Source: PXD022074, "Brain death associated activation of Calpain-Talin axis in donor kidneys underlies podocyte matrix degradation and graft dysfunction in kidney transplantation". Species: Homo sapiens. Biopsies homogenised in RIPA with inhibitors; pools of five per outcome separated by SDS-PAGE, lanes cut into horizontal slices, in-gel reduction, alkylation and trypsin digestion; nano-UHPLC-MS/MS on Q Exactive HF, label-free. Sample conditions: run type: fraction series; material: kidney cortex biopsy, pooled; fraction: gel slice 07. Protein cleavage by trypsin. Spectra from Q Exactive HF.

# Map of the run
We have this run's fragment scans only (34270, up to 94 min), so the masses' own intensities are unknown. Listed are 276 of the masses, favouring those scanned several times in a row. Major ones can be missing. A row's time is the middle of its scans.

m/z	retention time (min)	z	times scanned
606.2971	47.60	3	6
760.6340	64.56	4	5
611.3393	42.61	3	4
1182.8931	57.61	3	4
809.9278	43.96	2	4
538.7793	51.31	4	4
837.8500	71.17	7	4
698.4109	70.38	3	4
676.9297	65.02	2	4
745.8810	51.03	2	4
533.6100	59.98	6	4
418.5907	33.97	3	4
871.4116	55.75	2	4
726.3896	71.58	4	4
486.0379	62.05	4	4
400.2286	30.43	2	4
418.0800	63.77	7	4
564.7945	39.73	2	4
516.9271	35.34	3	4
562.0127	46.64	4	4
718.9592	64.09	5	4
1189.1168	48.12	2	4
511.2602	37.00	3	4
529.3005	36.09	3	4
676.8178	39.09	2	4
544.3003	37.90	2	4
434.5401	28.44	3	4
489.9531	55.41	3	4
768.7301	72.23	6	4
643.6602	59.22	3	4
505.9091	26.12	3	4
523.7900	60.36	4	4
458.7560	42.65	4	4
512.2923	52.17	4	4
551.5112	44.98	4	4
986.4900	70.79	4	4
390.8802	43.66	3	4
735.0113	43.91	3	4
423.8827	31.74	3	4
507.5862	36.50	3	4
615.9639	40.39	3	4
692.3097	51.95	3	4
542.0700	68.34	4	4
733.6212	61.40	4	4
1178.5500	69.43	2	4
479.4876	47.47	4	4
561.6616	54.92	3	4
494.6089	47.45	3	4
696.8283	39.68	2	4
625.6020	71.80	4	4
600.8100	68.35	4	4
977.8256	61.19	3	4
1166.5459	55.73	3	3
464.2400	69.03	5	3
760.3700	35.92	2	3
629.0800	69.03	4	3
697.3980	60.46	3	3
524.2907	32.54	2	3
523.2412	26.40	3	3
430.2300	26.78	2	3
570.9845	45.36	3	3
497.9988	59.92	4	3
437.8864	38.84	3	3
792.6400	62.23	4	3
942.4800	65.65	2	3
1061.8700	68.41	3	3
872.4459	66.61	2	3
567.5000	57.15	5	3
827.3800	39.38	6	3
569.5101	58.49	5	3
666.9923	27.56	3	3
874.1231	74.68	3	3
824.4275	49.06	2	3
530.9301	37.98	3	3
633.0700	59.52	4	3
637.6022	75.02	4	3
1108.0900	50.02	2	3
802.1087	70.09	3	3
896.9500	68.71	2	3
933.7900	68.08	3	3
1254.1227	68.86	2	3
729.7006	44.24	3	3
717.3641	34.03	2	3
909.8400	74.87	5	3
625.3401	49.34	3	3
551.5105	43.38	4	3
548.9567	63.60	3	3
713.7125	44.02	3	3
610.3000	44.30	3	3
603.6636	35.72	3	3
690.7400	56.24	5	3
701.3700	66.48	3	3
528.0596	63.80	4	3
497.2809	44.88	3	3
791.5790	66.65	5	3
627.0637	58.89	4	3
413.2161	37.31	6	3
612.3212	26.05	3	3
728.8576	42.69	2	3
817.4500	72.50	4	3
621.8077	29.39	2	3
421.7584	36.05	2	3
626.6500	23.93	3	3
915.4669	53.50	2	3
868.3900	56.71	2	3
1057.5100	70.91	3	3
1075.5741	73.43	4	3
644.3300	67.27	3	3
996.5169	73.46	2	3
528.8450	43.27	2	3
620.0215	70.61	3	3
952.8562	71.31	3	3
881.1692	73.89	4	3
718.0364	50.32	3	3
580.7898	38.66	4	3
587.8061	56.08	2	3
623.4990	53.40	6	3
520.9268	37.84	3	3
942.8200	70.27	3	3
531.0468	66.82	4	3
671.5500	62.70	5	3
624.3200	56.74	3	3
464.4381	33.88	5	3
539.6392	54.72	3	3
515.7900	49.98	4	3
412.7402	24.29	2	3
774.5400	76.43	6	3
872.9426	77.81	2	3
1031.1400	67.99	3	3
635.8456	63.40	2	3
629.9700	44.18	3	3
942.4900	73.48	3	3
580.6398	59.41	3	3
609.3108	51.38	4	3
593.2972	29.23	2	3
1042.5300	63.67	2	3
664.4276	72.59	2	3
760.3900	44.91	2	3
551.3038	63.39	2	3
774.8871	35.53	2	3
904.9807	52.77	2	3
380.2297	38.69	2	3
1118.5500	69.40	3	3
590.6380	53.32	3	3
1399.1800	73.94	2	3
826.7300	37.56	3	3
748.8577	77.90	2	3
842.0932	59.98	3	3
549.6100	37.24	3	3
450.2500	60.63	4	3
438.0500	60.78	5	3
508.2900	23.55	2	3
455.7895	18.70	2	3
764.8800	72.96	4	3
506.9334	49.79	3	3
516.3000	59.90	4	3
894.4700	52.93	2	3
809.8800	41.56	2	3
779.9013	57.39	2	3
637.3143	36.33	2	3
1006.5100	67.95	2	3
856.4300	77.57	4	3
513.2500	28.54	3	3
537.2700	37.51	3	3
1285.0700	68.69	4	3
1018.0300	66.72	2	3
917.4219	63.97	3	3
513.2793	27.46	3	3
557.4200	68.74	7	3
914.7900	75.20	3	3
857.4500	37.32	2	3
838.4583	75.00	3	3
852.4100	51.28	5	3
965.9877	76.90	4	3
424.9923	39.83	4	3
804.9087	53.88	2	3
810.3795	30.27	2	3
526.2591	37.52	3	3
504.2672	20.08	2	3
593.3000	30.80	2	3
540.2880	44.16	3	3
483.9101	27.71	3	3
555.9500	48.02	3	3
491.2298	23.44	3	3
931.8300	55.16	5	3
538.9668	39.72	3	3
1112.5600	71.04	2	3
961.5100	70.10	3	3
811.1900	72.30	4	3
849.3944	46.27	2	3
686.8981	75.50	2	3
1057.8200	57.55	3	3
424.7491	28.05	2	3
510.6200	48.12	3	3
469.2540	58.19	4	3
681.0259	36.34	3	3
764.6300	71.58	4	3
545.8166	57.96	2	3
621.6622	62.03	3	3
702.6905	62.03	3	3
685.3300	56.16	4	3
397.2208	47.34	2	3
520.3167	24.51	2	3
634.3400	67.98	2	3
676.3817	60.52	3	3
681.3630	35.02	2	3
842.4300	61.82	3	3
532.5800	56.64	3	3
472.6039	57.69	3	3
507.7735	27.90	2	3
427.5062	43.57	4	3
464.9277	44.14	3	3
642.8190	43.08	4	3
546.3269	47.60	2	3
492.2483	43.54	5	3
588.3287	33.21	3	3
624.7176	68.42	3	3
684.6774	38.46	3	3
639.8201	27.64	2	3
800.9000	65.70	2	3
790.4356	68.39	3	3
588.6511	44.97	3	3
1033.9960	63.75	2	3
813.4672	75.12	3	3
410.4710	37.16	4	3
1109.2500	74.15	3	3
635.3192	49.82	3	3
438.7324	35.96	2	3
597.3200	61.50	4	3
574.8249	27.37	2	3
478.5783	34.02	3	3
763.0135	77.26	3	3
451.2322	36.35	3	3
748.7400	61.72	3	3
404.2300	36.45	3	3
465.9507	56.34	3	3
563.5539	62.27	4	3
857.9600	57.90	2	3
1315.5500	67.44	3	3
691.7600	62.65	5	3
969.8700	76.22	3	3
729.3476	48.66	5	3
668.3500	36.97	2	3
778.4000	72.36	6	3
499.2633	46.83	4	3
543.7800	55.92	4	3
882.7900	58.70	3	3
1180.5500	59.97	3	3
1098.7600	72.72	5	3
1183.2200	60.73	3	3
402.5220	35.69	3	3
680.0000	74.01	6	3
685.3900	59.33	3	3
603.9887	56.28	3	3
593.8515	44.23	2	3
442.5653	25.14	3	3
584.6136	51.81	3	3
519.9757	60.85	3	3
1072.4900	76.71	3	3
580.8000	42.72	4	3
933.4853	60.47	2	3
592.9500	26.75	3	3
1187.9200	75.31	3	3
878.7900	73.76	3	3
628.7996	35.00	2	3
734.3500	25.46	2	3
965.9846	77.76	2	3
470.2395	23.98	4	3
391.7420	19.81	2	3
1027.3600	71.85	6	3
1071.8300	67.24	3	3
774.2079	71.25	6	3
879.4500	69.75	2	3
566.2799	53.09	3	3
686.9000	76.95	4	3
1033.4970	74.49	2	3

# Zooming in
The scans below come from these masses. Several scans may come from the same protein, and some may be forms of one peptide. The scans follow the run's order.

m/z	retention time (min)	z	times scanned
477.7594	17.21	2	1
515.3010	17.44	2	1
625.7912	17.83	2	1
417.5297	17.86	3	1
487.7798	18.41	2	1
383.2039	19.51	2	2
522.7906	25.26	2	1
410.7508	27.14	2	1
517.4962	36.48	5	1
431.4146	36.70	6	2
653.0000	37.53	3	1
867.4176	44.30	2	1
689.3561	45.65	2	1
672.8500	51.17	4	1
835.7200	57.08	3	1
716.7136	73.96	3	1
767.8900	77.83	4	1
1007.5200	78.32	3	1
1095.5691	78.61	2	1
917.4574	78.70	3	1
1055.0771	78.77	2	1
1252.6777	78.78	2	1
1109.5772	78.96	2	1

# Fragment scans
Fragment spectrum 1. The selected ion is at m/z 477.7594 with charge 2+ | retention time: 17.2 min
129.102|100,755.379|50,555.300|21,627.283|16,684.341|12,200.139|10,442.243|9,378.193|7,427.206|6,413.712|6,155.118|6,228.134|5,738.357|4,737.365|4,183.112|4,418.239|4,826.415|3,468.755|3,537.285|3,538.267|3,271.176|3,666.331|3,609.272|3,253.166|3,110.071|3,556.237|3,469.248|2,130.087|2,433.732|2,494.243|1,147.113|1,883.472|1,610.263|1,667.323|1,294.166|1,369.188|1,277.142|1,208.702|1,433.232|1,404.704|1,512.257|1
Marked peaks: y1-H2O (129.102); y6 (755.379); y4 (555.300); y5 (684.341); b2 (200.139); y7 2+ (442.243); y6 2+ (378.193); y6-NH3 (738.357); y6-H2O (737.365); b2-NH3 (183.112); y3 (418.239); precursor-H2O 2+ (468.755); y4-NH3 (538.267); b3 (271.176); y5-H2O (666.331); b3-H2O (253.166); Imm-H (110.071); precursor-NH3 2+ (469.248); y1-NH3 (130.087); y7-NH3 2+ (433.732); internal AEHR (494.243); y1 (147.113); y7 (883.472); internal HR (294.166); y6-H2O 2+ (369.188); y7-H2O 2+ (433.232); b7 2+ (404.704)
Best match: AKAEHRDK 0.99
From: Calpastatin (CAST, P20810)

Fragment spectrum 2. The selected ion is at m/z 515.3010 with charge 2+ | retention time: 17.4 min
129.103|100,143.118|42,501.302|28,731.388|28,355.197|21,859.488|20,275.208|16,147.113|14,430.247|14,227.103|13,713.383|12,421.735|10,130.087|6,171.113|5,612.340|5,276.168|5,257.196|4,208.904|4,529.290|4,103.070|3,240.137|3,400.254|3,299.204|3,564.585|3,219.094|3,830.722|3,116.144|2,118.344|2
Marked peaks: y1-H2O (129.103); a2 (143.118); y4 (501.302); y6 (731.388); internal PEK (355.197); y7 (859.488); y2 (275.208); y1 (147.113); y7 2+ (430.247); internal EP (227.103); y6-H2O (713.383); y7-NH3 2+ (421.735); y1-NH3 (130.087); b2 (171.113); y5-H2O (612.340); y2-H2O (257.196); b5 (529.290); b4 (400.254); b3 (299.204)
Best match: AVKTEPEKK 0.99
From: Calpastatin (CAST, P20810)

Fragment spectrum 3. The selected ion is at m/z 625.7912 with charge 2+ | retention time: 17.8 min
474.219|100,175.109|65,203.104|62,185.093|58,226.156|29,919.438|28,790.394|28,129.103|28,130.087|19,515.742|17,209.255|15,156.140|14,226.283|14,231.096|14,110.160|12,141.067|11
Marked peaks: y4 (474.219); a2 (175.109); b2 (203.104); b2-H2O (185.093); internal KP (226.156); y8 (919.438); y7 (790.394); y9-H2O 2+ (515.742); internal TE (231.096)
Best match: TTEETSKPKDD 0.90
From: Calpastatin (CAST, P20810)

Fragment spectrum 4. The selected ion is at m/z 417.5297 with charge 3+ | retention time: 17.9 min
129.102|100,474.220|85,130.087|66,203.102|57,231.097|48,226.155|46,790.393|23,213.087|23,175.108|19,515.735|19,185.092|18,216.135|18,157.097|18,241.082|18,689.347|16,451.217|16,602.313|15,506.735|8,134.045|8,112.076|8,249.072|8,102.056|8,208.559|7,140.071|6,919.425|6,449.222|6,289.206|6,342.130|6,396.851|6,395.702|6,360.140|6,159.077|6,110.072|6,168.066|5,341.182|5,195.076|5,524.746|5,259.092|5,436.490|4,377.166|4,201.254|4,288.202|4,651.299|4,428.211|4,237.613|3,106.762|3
The same neutral mass as scan 3, at another charge and at about the same time. The peaks in common include that scan's b2, y4 and y7.
Marked peaks: y4 (474.220); b2 (203.102); internal TE (231.097); internal KP (226.155); y7 (790.393); internal TE-H2O (213.087); a2 (175.108); y9-H2O 2+ (515.735); b2-H2O (185.092); internal SK (216.135); internal EE-H2O (241.082); y6 (689.347); y8-H2O 2+ (451.217); y5 (602.313); y1 (134.045); y2 (249.072); Imm-E (102.056); y7 2+ (395.702); y3-NH3 (360.140); internal PKD (341.182); y9 2+ (524.746); internal EE (259.092); y3 (377.166); y4 2+ (237.613)
Best match: TTEETSKPKDD 0.99
From: Calpastatin (CAST, P20810)

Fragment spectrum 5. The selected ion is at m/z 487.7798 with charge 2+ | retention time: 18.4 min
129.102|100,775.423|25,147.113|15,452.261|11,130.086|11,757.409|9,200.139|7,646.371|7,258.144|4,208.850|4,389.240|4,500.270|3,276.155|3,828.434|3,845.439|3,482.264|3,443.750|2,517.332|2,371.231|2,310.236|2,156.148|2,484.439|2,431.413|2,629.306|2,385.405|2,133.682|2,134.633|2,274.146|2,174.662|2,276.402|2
Marked peaks: y1-H2O (129.102); y6 (775.423); y1 (147.113); y7 2+ (452.261); y1-NH3 (130.086); y6-H2O (757.409); b2 (200.139); y5 (646.371); y2-H2O (258.144); y3 (389.240); internal EEKL (500.270); y2 (276.155); b7 (828.434); y7-NH3 2+ (443.750); y4 (517.332); y3-H2O (371.231)
Best match: AKEEKLEK 0.99
From: Calpastatin (CAST, P20810)

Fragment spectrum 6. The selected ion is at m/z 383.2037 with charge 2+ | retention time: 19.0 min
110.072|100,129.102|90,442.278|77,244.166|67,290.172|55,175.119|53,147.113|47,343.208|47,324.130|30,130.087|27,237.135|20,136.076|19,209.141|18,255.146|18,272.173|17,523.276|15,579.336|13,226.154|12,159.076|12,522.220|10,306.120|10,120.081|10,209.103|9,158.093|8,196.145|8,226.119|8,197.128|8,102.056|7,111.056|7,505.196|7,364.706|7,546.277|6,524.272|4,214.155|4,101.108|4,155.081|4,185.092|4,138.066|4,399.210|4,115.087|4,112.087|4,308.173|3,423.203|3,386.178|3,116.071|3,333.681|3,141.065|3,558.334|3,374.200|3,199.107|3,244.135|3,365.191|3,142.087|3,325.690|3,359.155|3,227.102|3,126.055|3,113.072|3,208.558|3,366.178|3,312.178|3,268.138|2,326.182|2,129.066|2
Marked peaks: Imm-H (110.072); y4 (442.278); y5 2+ (290.172); y1 (175.119); y3 (343.208); b3 (324.130); internal HV (237.135); internal HV-CO (209.141); y2-NH3 (255.146); y2 (272.173); y5 (579.336); a2 (159.076); b3-H2O (306.120); internal AH (209.103); y1-NH3 (158.093); Imm-R-NH3 (112.087); internal AHV (308.173); b4 (423.203); precursor-H2O 2+ (374.200); y6 2+ (325.690); y3-NH3 (326.182)
Best match: DAHVAPR 0.99
From: Ubiquitin carboxyl-terminal hydrolase 4 (USP4, Q13107)

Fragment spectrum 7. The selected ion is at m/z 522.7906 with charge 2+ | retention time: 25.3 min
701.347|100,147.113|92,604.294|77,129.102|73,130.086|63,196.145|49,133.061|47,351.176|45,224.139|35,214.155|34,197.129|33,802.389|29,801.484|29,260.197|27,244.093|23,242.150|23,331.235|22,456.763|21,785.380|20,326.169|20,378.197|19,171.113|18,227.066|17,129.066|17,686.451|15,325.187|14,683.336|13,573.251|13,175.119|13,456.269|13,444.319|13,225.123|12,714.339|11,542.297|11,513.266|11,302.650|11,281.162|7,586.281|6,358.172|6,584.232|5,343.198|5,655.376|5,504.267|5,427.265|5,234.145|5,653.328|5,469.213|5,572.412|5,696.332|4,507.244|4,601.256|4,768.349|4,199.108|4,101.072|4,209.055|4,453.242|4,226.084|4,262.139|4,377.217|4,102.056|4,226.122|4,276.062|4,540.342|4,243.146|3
Marked peaks: y1 (147.113); y1-H2O (129.102); y1-NH3 (130.086); y7 (801.484); y2 (260.197); b2 (244.093); y3 (331.235); y8-NH3 2+ (456.763); b7 (785.380); b2-NH3 (227.066); y6 (686.451); y8-H2O 2+ (456.269); y4 (444.319); b6 (714.339); internal DNK (358.172); b5-NH3 (584.232); internal NKIA (427.265); y5 (572.412); b6-H2O (696.332); b5 (601.256); b7-NH3 (768.349); Imm-Q (101.072); b2-H2O (226.084)
Best match: DQDNKIAIK 0.99
From: Catenin delta-1 (CTNND1, O60716)

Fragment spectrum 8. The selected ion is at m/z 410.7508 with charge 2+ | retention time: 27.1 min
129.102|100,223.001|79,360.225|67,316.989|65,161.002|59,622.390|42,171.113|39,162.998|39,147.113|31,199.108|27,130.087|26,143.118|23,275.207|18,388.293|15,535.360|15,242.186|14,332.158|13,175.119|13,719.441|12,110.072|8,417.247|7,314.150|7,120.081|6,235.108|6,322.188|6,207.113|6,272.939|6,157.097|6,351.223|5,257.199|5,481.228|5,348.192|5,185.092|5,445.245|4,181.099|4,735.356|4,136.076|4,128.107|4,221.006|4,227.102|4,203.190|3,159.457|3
Marked peaks: y1-H2O (129.102); y6 2+ (360.225); y5 (622.390); a2 (171.113); y1 (147.113); b2 (199.108); y1-NH3 (130.087); y2 (275.207); y3 (388.293); y4 (535.360); internal PSF (332.158); y6 (719.441); internal PSF-H2O (314.150); Imm-F (120.081); y6-H2O 2+ (351.223); y2-H2O (257.199); internal SFL (348.192); internal PSFL (445.245); b2-H2O (181.099)
Best match: TPSFLKK 0.99
From: Alpha-adducin (ADD1, P35611) (or a close relative)

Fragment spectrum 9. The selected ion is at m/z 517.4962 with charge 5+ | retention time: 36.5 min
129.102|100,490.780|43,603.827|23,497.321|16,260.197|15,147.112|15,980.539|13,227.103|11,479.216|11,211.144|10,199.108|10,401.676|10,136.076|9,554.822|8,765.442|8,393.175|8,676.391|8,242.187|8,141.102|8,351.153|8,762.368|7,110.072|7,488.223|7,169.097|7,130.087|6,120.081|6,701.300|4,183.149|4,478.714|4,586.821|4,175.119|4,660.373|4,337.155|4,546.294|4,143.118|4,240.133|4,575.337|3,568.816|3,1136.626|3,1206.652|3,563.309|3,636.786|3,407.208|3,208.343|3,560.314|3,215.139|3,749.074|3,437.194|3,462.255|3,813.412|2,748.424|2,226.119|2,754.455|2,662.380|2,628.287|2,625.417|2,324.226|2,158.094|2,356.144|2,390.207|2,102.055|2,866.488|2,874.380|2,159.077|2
Marked peaks: y8 2+ (490.780); y10 2+ (603.827); y4 (497.321); y8 (980.539); y13 2+ (765.442); b2 (242.187); y1 (175.119); y11 2+ (660.373); y9-H2O 2+ (546.294); y10 (1206.652); y20 3+ (749.074); b7 (754.455); y5 (625.417); y1-NH3 (158.094); internal EPE (356.144); Imm-E (102.055); y7-NH3 (866.488)
Best match: LKPATDKDGKPLLPEPEEKPKPR 0.90
From: Calpastatin (CAST, P20810)

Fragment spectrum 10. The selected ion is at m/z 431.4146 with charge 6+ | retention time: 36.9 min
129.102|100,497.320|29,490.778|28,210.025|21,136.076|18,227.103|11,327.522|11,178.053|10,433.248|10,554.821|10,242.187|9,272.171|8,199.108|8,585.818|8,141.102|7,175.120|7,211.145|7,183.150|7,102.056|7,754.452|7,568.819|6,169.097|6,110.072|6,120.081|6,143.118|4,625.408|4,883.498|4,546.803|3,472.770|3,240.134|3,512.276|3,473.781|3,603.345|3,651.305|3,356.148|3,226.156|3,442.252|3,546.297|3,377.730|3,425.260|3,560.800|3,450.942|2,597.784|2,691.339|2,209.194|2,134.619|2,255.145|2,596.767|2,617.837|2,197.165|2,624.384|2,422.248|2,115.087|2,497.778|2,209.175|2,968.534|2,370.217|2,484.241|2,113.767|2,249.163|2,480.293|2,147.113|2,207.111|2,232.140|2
Same neutral mass as scan 9, at another charge and at about the same time. Recurring here: scan 9's b2, b7, y1, y4, y5 and y8 2+.
Marked peaks: y4 (497.320); y8 2+ (490.778); y8 3+ (327.522); y7-H2O 2+ (433.248); b2 (242.187); y2 (272.171); y1 (175.120); Imm-E (102.056); b7 (754.452); y5 (625.408); y7 (883.498); y9-H2O 2+ isotope (546.803); internal EPE (356.148); y7 2+ (442.252); y9-H2O 2+ (546.297); b7 2+ (377.730); y2-NH3 (255.145); b12 3+ (422.248); internal PEEK (484.241); y4 2+ (249.163); y4-NH3 (480.293)
Best match: LKPATDKDGKPLLPEPEEKPKPR 0.90
From: Calpastatin (CAST, P20810)

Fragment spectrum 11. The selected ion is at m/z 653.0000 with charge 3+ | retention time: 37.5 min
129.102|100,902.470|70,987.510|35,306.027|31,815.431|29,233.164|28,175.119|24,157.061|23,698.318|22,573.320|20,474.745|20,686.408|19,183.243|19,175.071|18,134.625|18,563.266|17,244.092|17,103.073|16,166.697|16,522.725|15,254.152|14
Marked peaks: y8 (902.470); y7 (815.431); y1 (175.119); b6 (698.318); y5 (573.320); y6 (686.408); b10-NH3 2+ (563.266)
Best match: ERPDAETQKSELGPLMR 0.90
From: Ubiquitin carboxyl-terminal hydrolase 4 (USP4, Q13107)

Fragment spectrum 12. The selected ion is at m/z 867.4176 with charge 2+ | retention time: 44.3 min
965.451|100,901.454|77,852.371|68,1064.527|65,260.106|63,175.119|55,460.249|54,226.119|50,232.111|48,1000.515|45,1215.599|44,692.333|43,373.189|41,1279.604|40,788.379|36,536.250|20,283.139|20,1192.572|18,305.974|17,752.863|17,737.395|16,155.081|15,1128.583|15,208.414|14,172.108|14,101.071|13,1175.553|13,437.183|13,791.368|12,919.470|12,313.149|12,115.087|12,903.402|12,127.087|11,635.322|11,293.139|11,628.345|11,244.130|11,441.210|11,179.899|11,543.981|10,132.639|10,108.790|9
Marked peaks: y8 (965.451); y8-CH4SO (901.454); y7 (852.371); y9 (1064.527); y1 (175.119); internal AGP (226.119); y6 (692.333); internal VLC[+57.0215] (373.189); y11 (1279.604); y4 (536.250); internal GPQ (283.139); y10 (1192.572); y13 2+ (752.863); b2-H2O (155.081); y10-CH4SO (1128.583); Imm-Q (101.071); y10-NH3 (1175.553); y3 (437.183); internal PQS (313.149); y5 (635.322); y6-CH4SO (628.345); internal PQSQ (441.210)
Best match: TAGPQSQVLC[+57.0215]GVVM[+15.9949]DR 0.99
From: Alpha-adducin (ADD1, P35611)

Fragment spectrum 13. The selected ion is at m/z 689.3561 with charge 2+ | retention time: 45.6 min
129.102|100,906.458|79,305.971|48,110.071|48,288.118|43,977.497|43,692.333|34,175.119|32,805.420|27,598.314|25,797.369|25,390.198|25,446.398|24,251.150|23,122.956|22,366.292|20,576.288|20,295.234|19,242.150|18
Marked peaks: y7 (906.458); b3 (288.118); y8 (977.497); y5 (692.333); y1 (175.119); y6 (805.420)
Best match: ADTIATIEKEMR 0.99
From: Ubiquitin carboxyl-terminal hydrolase 4 (USP4, Q13107)

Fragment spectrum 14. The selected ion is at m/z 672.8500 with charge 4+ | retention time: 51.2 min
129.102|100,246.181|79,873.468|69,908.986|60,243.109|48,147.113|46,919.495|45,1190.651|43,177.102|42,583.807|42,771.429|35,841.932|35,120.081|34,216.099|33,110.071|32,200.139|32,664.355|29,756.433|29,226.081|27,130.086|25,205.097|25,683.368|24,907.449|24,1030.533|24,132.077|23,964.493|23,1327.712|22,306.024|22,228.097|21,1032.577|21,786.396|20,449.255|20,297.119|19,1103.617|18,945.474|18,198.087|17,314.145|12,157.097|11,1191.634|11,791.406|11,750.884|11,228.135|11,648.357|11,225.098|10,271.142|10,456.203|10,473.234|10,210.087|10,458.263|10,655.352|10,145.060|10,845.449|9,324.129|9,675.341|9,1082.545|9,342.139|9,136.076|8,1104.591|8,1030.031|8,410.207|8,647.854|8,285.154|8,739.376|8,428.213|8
Marked peaks: y1-H2O (129.102); y2 (246.181); y16 2+ (873.468); y17 2+ (908.986); y1 (147.113); y8 (919.495); y11 (1190.651); internal GF-CO (177.102); y14 2+ (771.429); Imm-F (120.081); internal TN (216.099); Imm-H (110.071); internal NL-CO (200.139); y12 2+ (664.355); y7 (756.433); y1-NH3 (130.086); internal GF (205.097); y19 2+ (1030.533); y18-NH3 2+ (964.493); y12 (1327.712); b3-H2O (228.097); y9 (1032.577); y10 (1103.617); internal TN-H2O (198.087); internal GV (157.097); internal NL (228.135); internal HS (225.098); b5-NH3 (456.203); b5 (473.234); y4 (458.263); y12-H2O 2+ (655.352); b2 (145.060); b4-H2O (342.139); Imm-Y (136.076); internal NLG (285.154); y21 3+ (739.376)
Best match: GSTNLGVN[+0.9840]QAGFTLHSAIYAARPDVK 0.60; or GSTNLGVNQAGFTLHSAIYAARPDVK isolated at M+1 0.30; or GSTNLGVNQ[+0.9840]AGFTLHSAIYAARPDVK 0.10
From: Alpha-adducin (ADD1, P35611)

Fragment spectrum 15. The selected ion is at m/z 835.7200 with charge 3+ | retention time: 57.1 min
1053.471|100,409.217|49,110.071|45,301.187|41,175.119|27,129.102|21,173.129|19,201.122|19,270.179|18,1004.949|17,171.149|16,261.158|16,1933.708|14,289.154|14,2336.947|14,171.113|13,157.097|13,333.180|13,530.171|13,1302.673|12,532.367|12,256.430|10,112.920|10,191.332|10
Marked peaks: y18 2+ (1053.471); y1 (175.119); b3 (270.179); b2 (171.113)
Best match: VAVEDGGFYTC[+57.0215]VAFNGQDRDQR isolated at M+1 0.60
From: Papilin (PAPLN, O95428), if the peptide is right

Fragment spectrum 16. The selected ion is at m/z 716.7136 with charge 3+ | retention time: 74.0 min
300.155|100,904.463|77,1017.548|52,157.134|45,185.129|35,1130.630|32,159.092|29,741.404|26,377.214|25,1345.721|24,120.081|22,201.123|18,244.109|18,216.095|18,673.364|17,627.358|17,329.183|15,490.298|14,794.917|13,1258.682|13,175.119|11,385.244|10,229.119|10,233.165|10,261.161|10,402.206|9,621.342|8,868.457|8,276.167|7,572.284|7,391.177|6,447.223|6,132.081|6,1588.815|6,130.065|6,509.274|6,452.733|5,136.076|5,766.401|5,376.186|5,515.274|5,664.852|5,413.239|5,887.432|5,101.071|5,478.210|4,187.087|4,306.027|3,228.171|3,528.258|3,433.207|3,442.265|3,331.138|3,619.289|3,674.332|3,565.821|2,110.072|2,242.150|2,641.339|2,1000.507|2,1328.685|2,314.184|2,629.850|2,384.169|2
Marked peaks: b3 (300.155); y7 (904.463); y8 (1017.548); a2 (157.134); b2 (185.129); y9 (1130.630); Imm-W (159.092); y6 (741.404); y3 (377.214); y11 (1345.721); Imm-F (120.081); internal DL-CO (201.123); internal GW (244.109); y11 2+ (673.364); y5 (627.358); internal SQL (329.183); y4 (490.298); y13 2+ (794.917); y10 (1258.682); y1 (175.119); a4 (385.244); internal DL (229.119); internal LF-CO (233.165); internal LF (261.161); y10-NH3 2+ (621.342); y14 2+ (868.457); y2 (276.167); internal FGW (391.177); internal ADLF (447.223); y13 (1588.815); y8 2+ (509.274); y7 2+ (452.733); Imm-Y (136.076); y12 2+ (766.401); internal DLF (376.186); y11-NH3 2+ (664.852); b4 (413.239); y7-NH3 (887.432); Imm-Q (101.071); internal FGWS (478.210); internal IYNH (528.258); internal DLFG (433.207); internal SQLI (442.265); internal GWS (331.138); y9 2+ (565.821); Imm-H (110.072); internal QL (242.150); y11-NH3 (1328.685); y5 2+ (314.184); y10 2+ (629.850)
Best match: LADLFGWSQLIYNHITTR 0.99
From: Alpha-adducin (ADD1, P35611)

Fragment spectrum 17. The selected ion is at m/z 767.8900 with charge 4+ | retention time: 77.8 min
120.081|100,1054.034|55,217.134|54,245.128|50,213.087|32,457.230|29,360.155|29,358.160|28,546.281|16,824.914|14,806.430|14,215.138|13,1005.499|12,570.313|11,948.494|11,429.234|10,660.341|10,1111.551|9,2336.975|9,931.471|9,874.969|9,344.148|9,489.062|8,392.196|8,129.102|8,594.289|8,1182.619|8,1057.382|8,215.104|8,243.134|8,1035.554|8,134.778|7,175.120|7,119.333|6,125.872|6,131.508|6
Marked peaks: nothing assigned
Best match: unknown

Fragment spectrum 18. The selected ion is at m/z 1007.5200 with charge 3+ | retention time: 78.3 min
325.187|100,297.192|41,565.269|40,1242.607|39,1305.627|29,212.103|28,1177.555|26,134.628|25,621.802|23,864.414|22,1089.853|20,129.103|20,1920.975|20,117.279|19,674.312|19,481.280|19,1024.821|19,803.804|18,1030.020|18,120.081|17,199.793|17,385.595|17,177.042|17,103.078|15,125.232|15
Marked peaks: b10 2+ (565.269); b11 (1242.607); y12 (1305.627); y11 (1177.555); b11 2+ (621.802); y8 (864.414); y1-H2O (129.103); y19-H2O 2+ (1030.020); Imm-F (120.081)
Best match: LREC[+57.0215]DGLVDALIFIVQAEIGQKDSDSK isolated at M+1 0.60
From: Catenin delta-1 (CTNND1, O60716), if the peptide is right

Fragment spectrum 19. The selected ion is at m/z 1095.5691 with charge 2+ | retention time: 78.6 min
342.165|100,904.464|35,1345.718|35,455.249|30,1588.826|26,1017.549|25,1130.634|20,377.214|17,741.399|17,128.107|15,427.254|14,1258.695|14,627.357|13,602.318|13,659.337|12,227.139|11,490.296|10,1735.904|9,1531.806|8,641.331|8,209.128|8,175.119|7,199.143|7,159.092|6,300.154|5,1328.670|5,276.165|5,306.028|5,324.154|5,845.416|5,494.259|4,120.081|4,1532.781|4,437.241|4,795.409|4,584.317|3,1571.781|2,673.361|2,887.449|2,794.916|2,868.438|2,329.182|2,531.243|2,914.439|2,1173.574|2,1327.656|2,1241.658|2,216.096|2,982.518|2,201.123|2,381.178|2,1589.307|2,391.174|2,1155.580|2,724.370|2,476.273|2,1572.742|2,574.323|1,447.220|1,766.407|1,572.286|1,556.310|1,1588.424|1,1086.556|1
Compared with scan 16, this peptide measures about 42.00 Da heavier. Shared peaks include that scan's y9, y10, y11, y11 2+, y12 2+, y13, y13 2+ and y14 2+. Shifted by that mass: that scan's b2 to 227.139, b3 to 342.165, b4 to 455.249.
Marked peaks: b3 (342.165); y7 (904.464); y11 (1345.718); b4 (455.249); y13 (1588.826); y8 (1017.549); y9 (1130.634); y3 (377.214); y6 (741.399); a1 (128.107); a4 (427.254); y10 (1258.695); y5 (627.357); b5 (602.318); b6 (659.337); b2 (227.139); y4 (490.296); y14 (1735.904); y12 (1531.806); b6-H2O (641.331); b2-H2O (209.128); y1 (175.119); a2 (199.143); Imm-W (159.092); internal ADL (300.154); y2 (276.165); b3-H2O (324.154); b7 (845.416); Imm-F (120.081); b4-H2O (437.241); b5-H2O (584.317); y13-NH3 (1571.781); y11 2+ (673.361); y7-NH3 (887.449); y13 2+ (794.916); y14 2+ (868.438); internal SQL (329.182); b8-H2O (914.439); b10 (1173.574); y10-NH3 (1241.658); internal SQ (216.096); y16 2+ (982.518); internal FGW (391.174); b10-H2O (1155.580); y6-NH3 (724.370); a5 (574.323); internal ADLF (447.220); y12 2+ (766.407); precursor-H2O 2+ (1086.556)
Best match: [+42.0106]-LADLFGWSQLIYNHITTR 0.75
From: Alpha-adducin (ADD1, P35611), if the peptide is right

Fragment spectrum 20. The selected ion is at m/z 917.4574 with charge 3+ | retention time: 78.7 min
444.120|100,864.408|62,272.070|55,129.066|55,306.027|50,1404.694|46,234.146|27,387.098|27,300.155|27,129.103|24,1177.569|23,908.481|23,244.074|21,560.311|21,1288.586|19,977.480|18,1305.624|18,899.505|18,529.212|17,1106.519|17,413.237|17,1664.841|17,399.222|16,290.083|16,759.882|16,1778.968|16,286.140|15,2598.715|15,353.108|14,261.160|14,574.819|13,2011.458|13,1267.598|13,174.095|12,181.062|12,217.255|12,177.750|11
Marked peaks: b4-H2O (444.120); y8 (864.408); b2-H2O (272.070); y13 (1404.694); y2 (234.146); b3-H2O (387.098); internal DAL (300.155); y1-H2O (129.103); y11 (1177.569); y12-NH3 (1288.586); y9 (977.480); y12 (1305.624); y10 (1106.519); internal DALI (413.237); y15 (1664.841); internal LVDA (399.222); b2 (290.083); internal DGL (286.140); internal IF (261.160)
Best match: EC[+57.0215]DGLVDALIFIVQAEIGQKDSDSK 0.90
From: Catenin delta-1 (CTNND1, O60716)

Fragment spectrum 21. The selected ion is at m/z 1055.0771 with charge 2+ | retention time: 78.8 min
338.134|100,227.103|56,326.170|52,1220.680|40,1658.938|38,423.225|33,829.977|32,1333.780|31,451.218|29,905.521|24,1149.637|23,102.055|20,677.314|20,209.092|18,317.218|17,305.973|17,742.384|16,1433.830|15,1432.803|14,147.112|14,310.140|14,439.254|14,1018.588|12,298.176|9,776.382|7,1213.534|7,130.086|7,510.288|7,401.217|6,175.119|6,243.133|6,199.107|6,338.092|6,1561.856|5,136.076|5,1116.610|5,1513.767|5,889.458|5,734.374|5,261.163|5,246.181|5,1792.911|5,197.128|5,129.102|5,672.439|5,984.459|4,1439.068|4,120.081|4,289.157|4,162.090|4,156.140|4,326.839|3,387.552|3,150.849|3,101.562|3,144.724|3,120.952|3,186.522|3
Marked peaks: b3 (338.134); internal PE (227.103); internal PEV (326.170); y11 (1220.680); y15 (1658.938); a4 (423.225); y15 2+ (829.977); y12 (1333.780); b4 (451.218); y8 (905.521); y10 (1149.637); Imm-E (102.055); b6 (677.314); b2 (209.092); y3 (317.218); y1 (147.112); a3 (310.140); internal LPEV (439.254); y9 (1018.588); b7 (776.382); y1-NH3 (130.086); internal PEVIA (510.288); internal EL (243.133); internal PE-CO (199.107); y14 (1561.856); b8 (889.458); y2 (246.181); b16 (1792.911); y1-H2O (129.102); Imm-F (120.081)
Best match: [-17.0265]-QPELPEVIAMLGFRLDAVK 0.99
From: Catenin delta-1 (CTNND1, O60716)

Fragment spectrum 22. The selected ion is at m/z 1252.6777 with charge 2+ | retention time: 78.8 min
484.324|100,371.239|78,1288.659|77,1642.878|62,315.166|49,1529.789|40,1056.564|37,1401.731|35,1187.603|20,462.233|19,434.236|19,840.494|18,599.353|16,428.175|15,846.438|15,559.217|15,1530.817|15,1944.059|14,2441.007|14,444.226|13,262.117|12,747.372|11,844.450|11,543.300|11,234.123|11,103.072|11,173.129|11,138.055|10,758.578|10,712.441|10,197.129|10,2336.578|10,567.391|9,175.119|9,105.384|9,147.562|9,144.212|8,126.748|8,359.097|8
Marked peaks: y4 (484.324); y3 (371.239); y11 (1288.659); y14 (1642.878); b3 (315.166); y13 (1529.789); y9 (1056.564); y12 (1401.731); y10 (1187.603); b4 (462.233); a4 (434.236); y7 (840.494); y5 (599.353); y17 (1944.059); b4-H2O (444.226); internal NF (262.117); b8-H2O (844.450); b5-H2O (543.300); internal NF-CO (234.123); a2 (173.129); y6 (712.441); internal PV (197.129); y1 (175.119)
Best match: SLNFVSTLLQITMSEQLDLPVR 0.99
From: Importin-7 (IPO7, O95373)

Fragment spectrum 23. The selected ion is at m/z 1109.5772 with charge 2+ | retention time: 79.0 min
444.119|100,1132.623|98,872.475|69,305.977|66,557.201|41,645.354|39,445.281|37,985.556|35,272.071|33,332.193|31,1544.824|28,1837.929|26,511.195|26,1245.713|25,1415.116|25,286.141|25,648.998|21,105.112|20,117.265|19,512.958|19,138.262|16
Against scan 20, this peptide measures about 532.21 Da lighter. Shifted by that mass: scan 20's y8 to 332.193 (y3 here), y9 to 445.281 (y4 here), y11 to 645.354 (y6 here), y13 to 872.475 (y8 here), y15 to 1132.623 (y10 here).
Marked peaks: b4-H2O (444.119); y10 (1132.623); y8 (872.475); b5-H2O (557.201); y6 (645.354); y4 (445.281); y9 (985.556); b2-H2O (272.071); y3 (332.193); y11 (1245.713); internal DGL (286.141)
Best match: EC[+57.0215]DGLVDALIFIVQAEIGQK 0.90
From: Catenin delta-1 (CTNND1, O60716)

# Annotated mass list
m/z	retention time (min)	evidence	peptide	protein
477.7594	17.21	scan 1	AKAEHRDK	CAST
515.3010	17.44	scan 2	AVKTEPEKK	CAST
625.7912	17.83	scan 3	TTEETSKPKDD	CAST
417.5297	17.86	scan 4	TTEETSKPKDD	CAST
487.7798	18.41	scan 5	AKEEKLEK	CAST
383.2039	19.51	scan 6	DAHVAPR	USP4
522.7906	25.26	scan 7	DQDNKIAIK	CTNND1
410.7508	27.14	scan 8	TPSFLKK	ADD1 (or a close relative)
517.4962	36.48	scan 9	LKPATDKDGKPLLPEPEEKPKPR	CAST
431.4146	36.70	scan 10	LKPATDKDGKPLLPEPEEKPKPR	CAST
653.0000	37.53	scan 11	ERPDAETQKSELGPLMR	USP4
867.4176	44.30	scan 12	TAGPQSQVLC[+57.0215]GVVM[+15.9949]DR	ADD1
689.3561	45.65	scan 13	ADTIATIEKEMR	USP4
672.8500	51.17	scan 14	GSTNLGVN[+0.9840]QAGFTLHSAIYAARPDVK (modification uncertain)	ADD1
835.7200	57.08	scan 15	VAVEDGGFYTC[+57.0215]VAFNGQDRDQR isolated at M+1 (uncertain)	PAPLN, if the peptide is right
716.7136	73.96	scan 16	LADLFGWSQLIYNHITTR	ADD1
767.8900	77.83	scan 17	unknown	-
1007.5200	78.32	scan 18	LREC[+57.0215]DGLVDALIFIVQAEIGQKDSDSK isolated at M+1 (uncertain)	CTNND1, if the peptide is right
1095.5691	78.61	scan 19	[+42.0106]-LADLFGWSQLIYNHITTR (uncertain)	ADD1, if the peptide is right
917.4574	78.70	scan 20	EC[+57.0215]DGLVDALIFIVQAEIGQKDSDSK	CTNND1
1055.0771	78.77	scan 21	[-17.0265]-QPELPEVIAMLGFRLDAVK	CTNND1
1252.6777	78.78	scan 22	SLNFVSTLLQITMSEQLDLPVR	IPO7
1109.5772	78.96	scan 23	EC[+57.0215]DGLVDALIFIVQAEIGQK	CTNND1

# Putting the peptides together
- Scans 1, 2, 3, 4, 5, 9 and 10: 5 peptides of Calpastatin (CAST, P20810). These scans cover residues 30-38, 320-327, 341-363, 599-606 and 698-708 of its 708 residues.
- Scans 6, 11 and 13: 3 peptides of Ubiquitin carboxyl-terminal hydrolase 4 (USP4, Q13107). These scans cover residues 9-25, 159-170 and 367-373 of its 963 residues.
- Scans 7, 20, 21 and 23: 4 peptides of Catenin delta-1 (CTNND1, O60716). These scans cover residues 365-383, 440-448 and 550-574 of its 968 residues. Scan 18 may belong here too.
- Scans 8, 12, 14 and 16: 4 peptides of Alpha-adducin (ADD1, P35611). These scans cover residues 155-172, 210-235, 516-531 and 724-730 of its 737 residues. 1 of the peptides could also come from a close relative. Scan 19 may belong here too.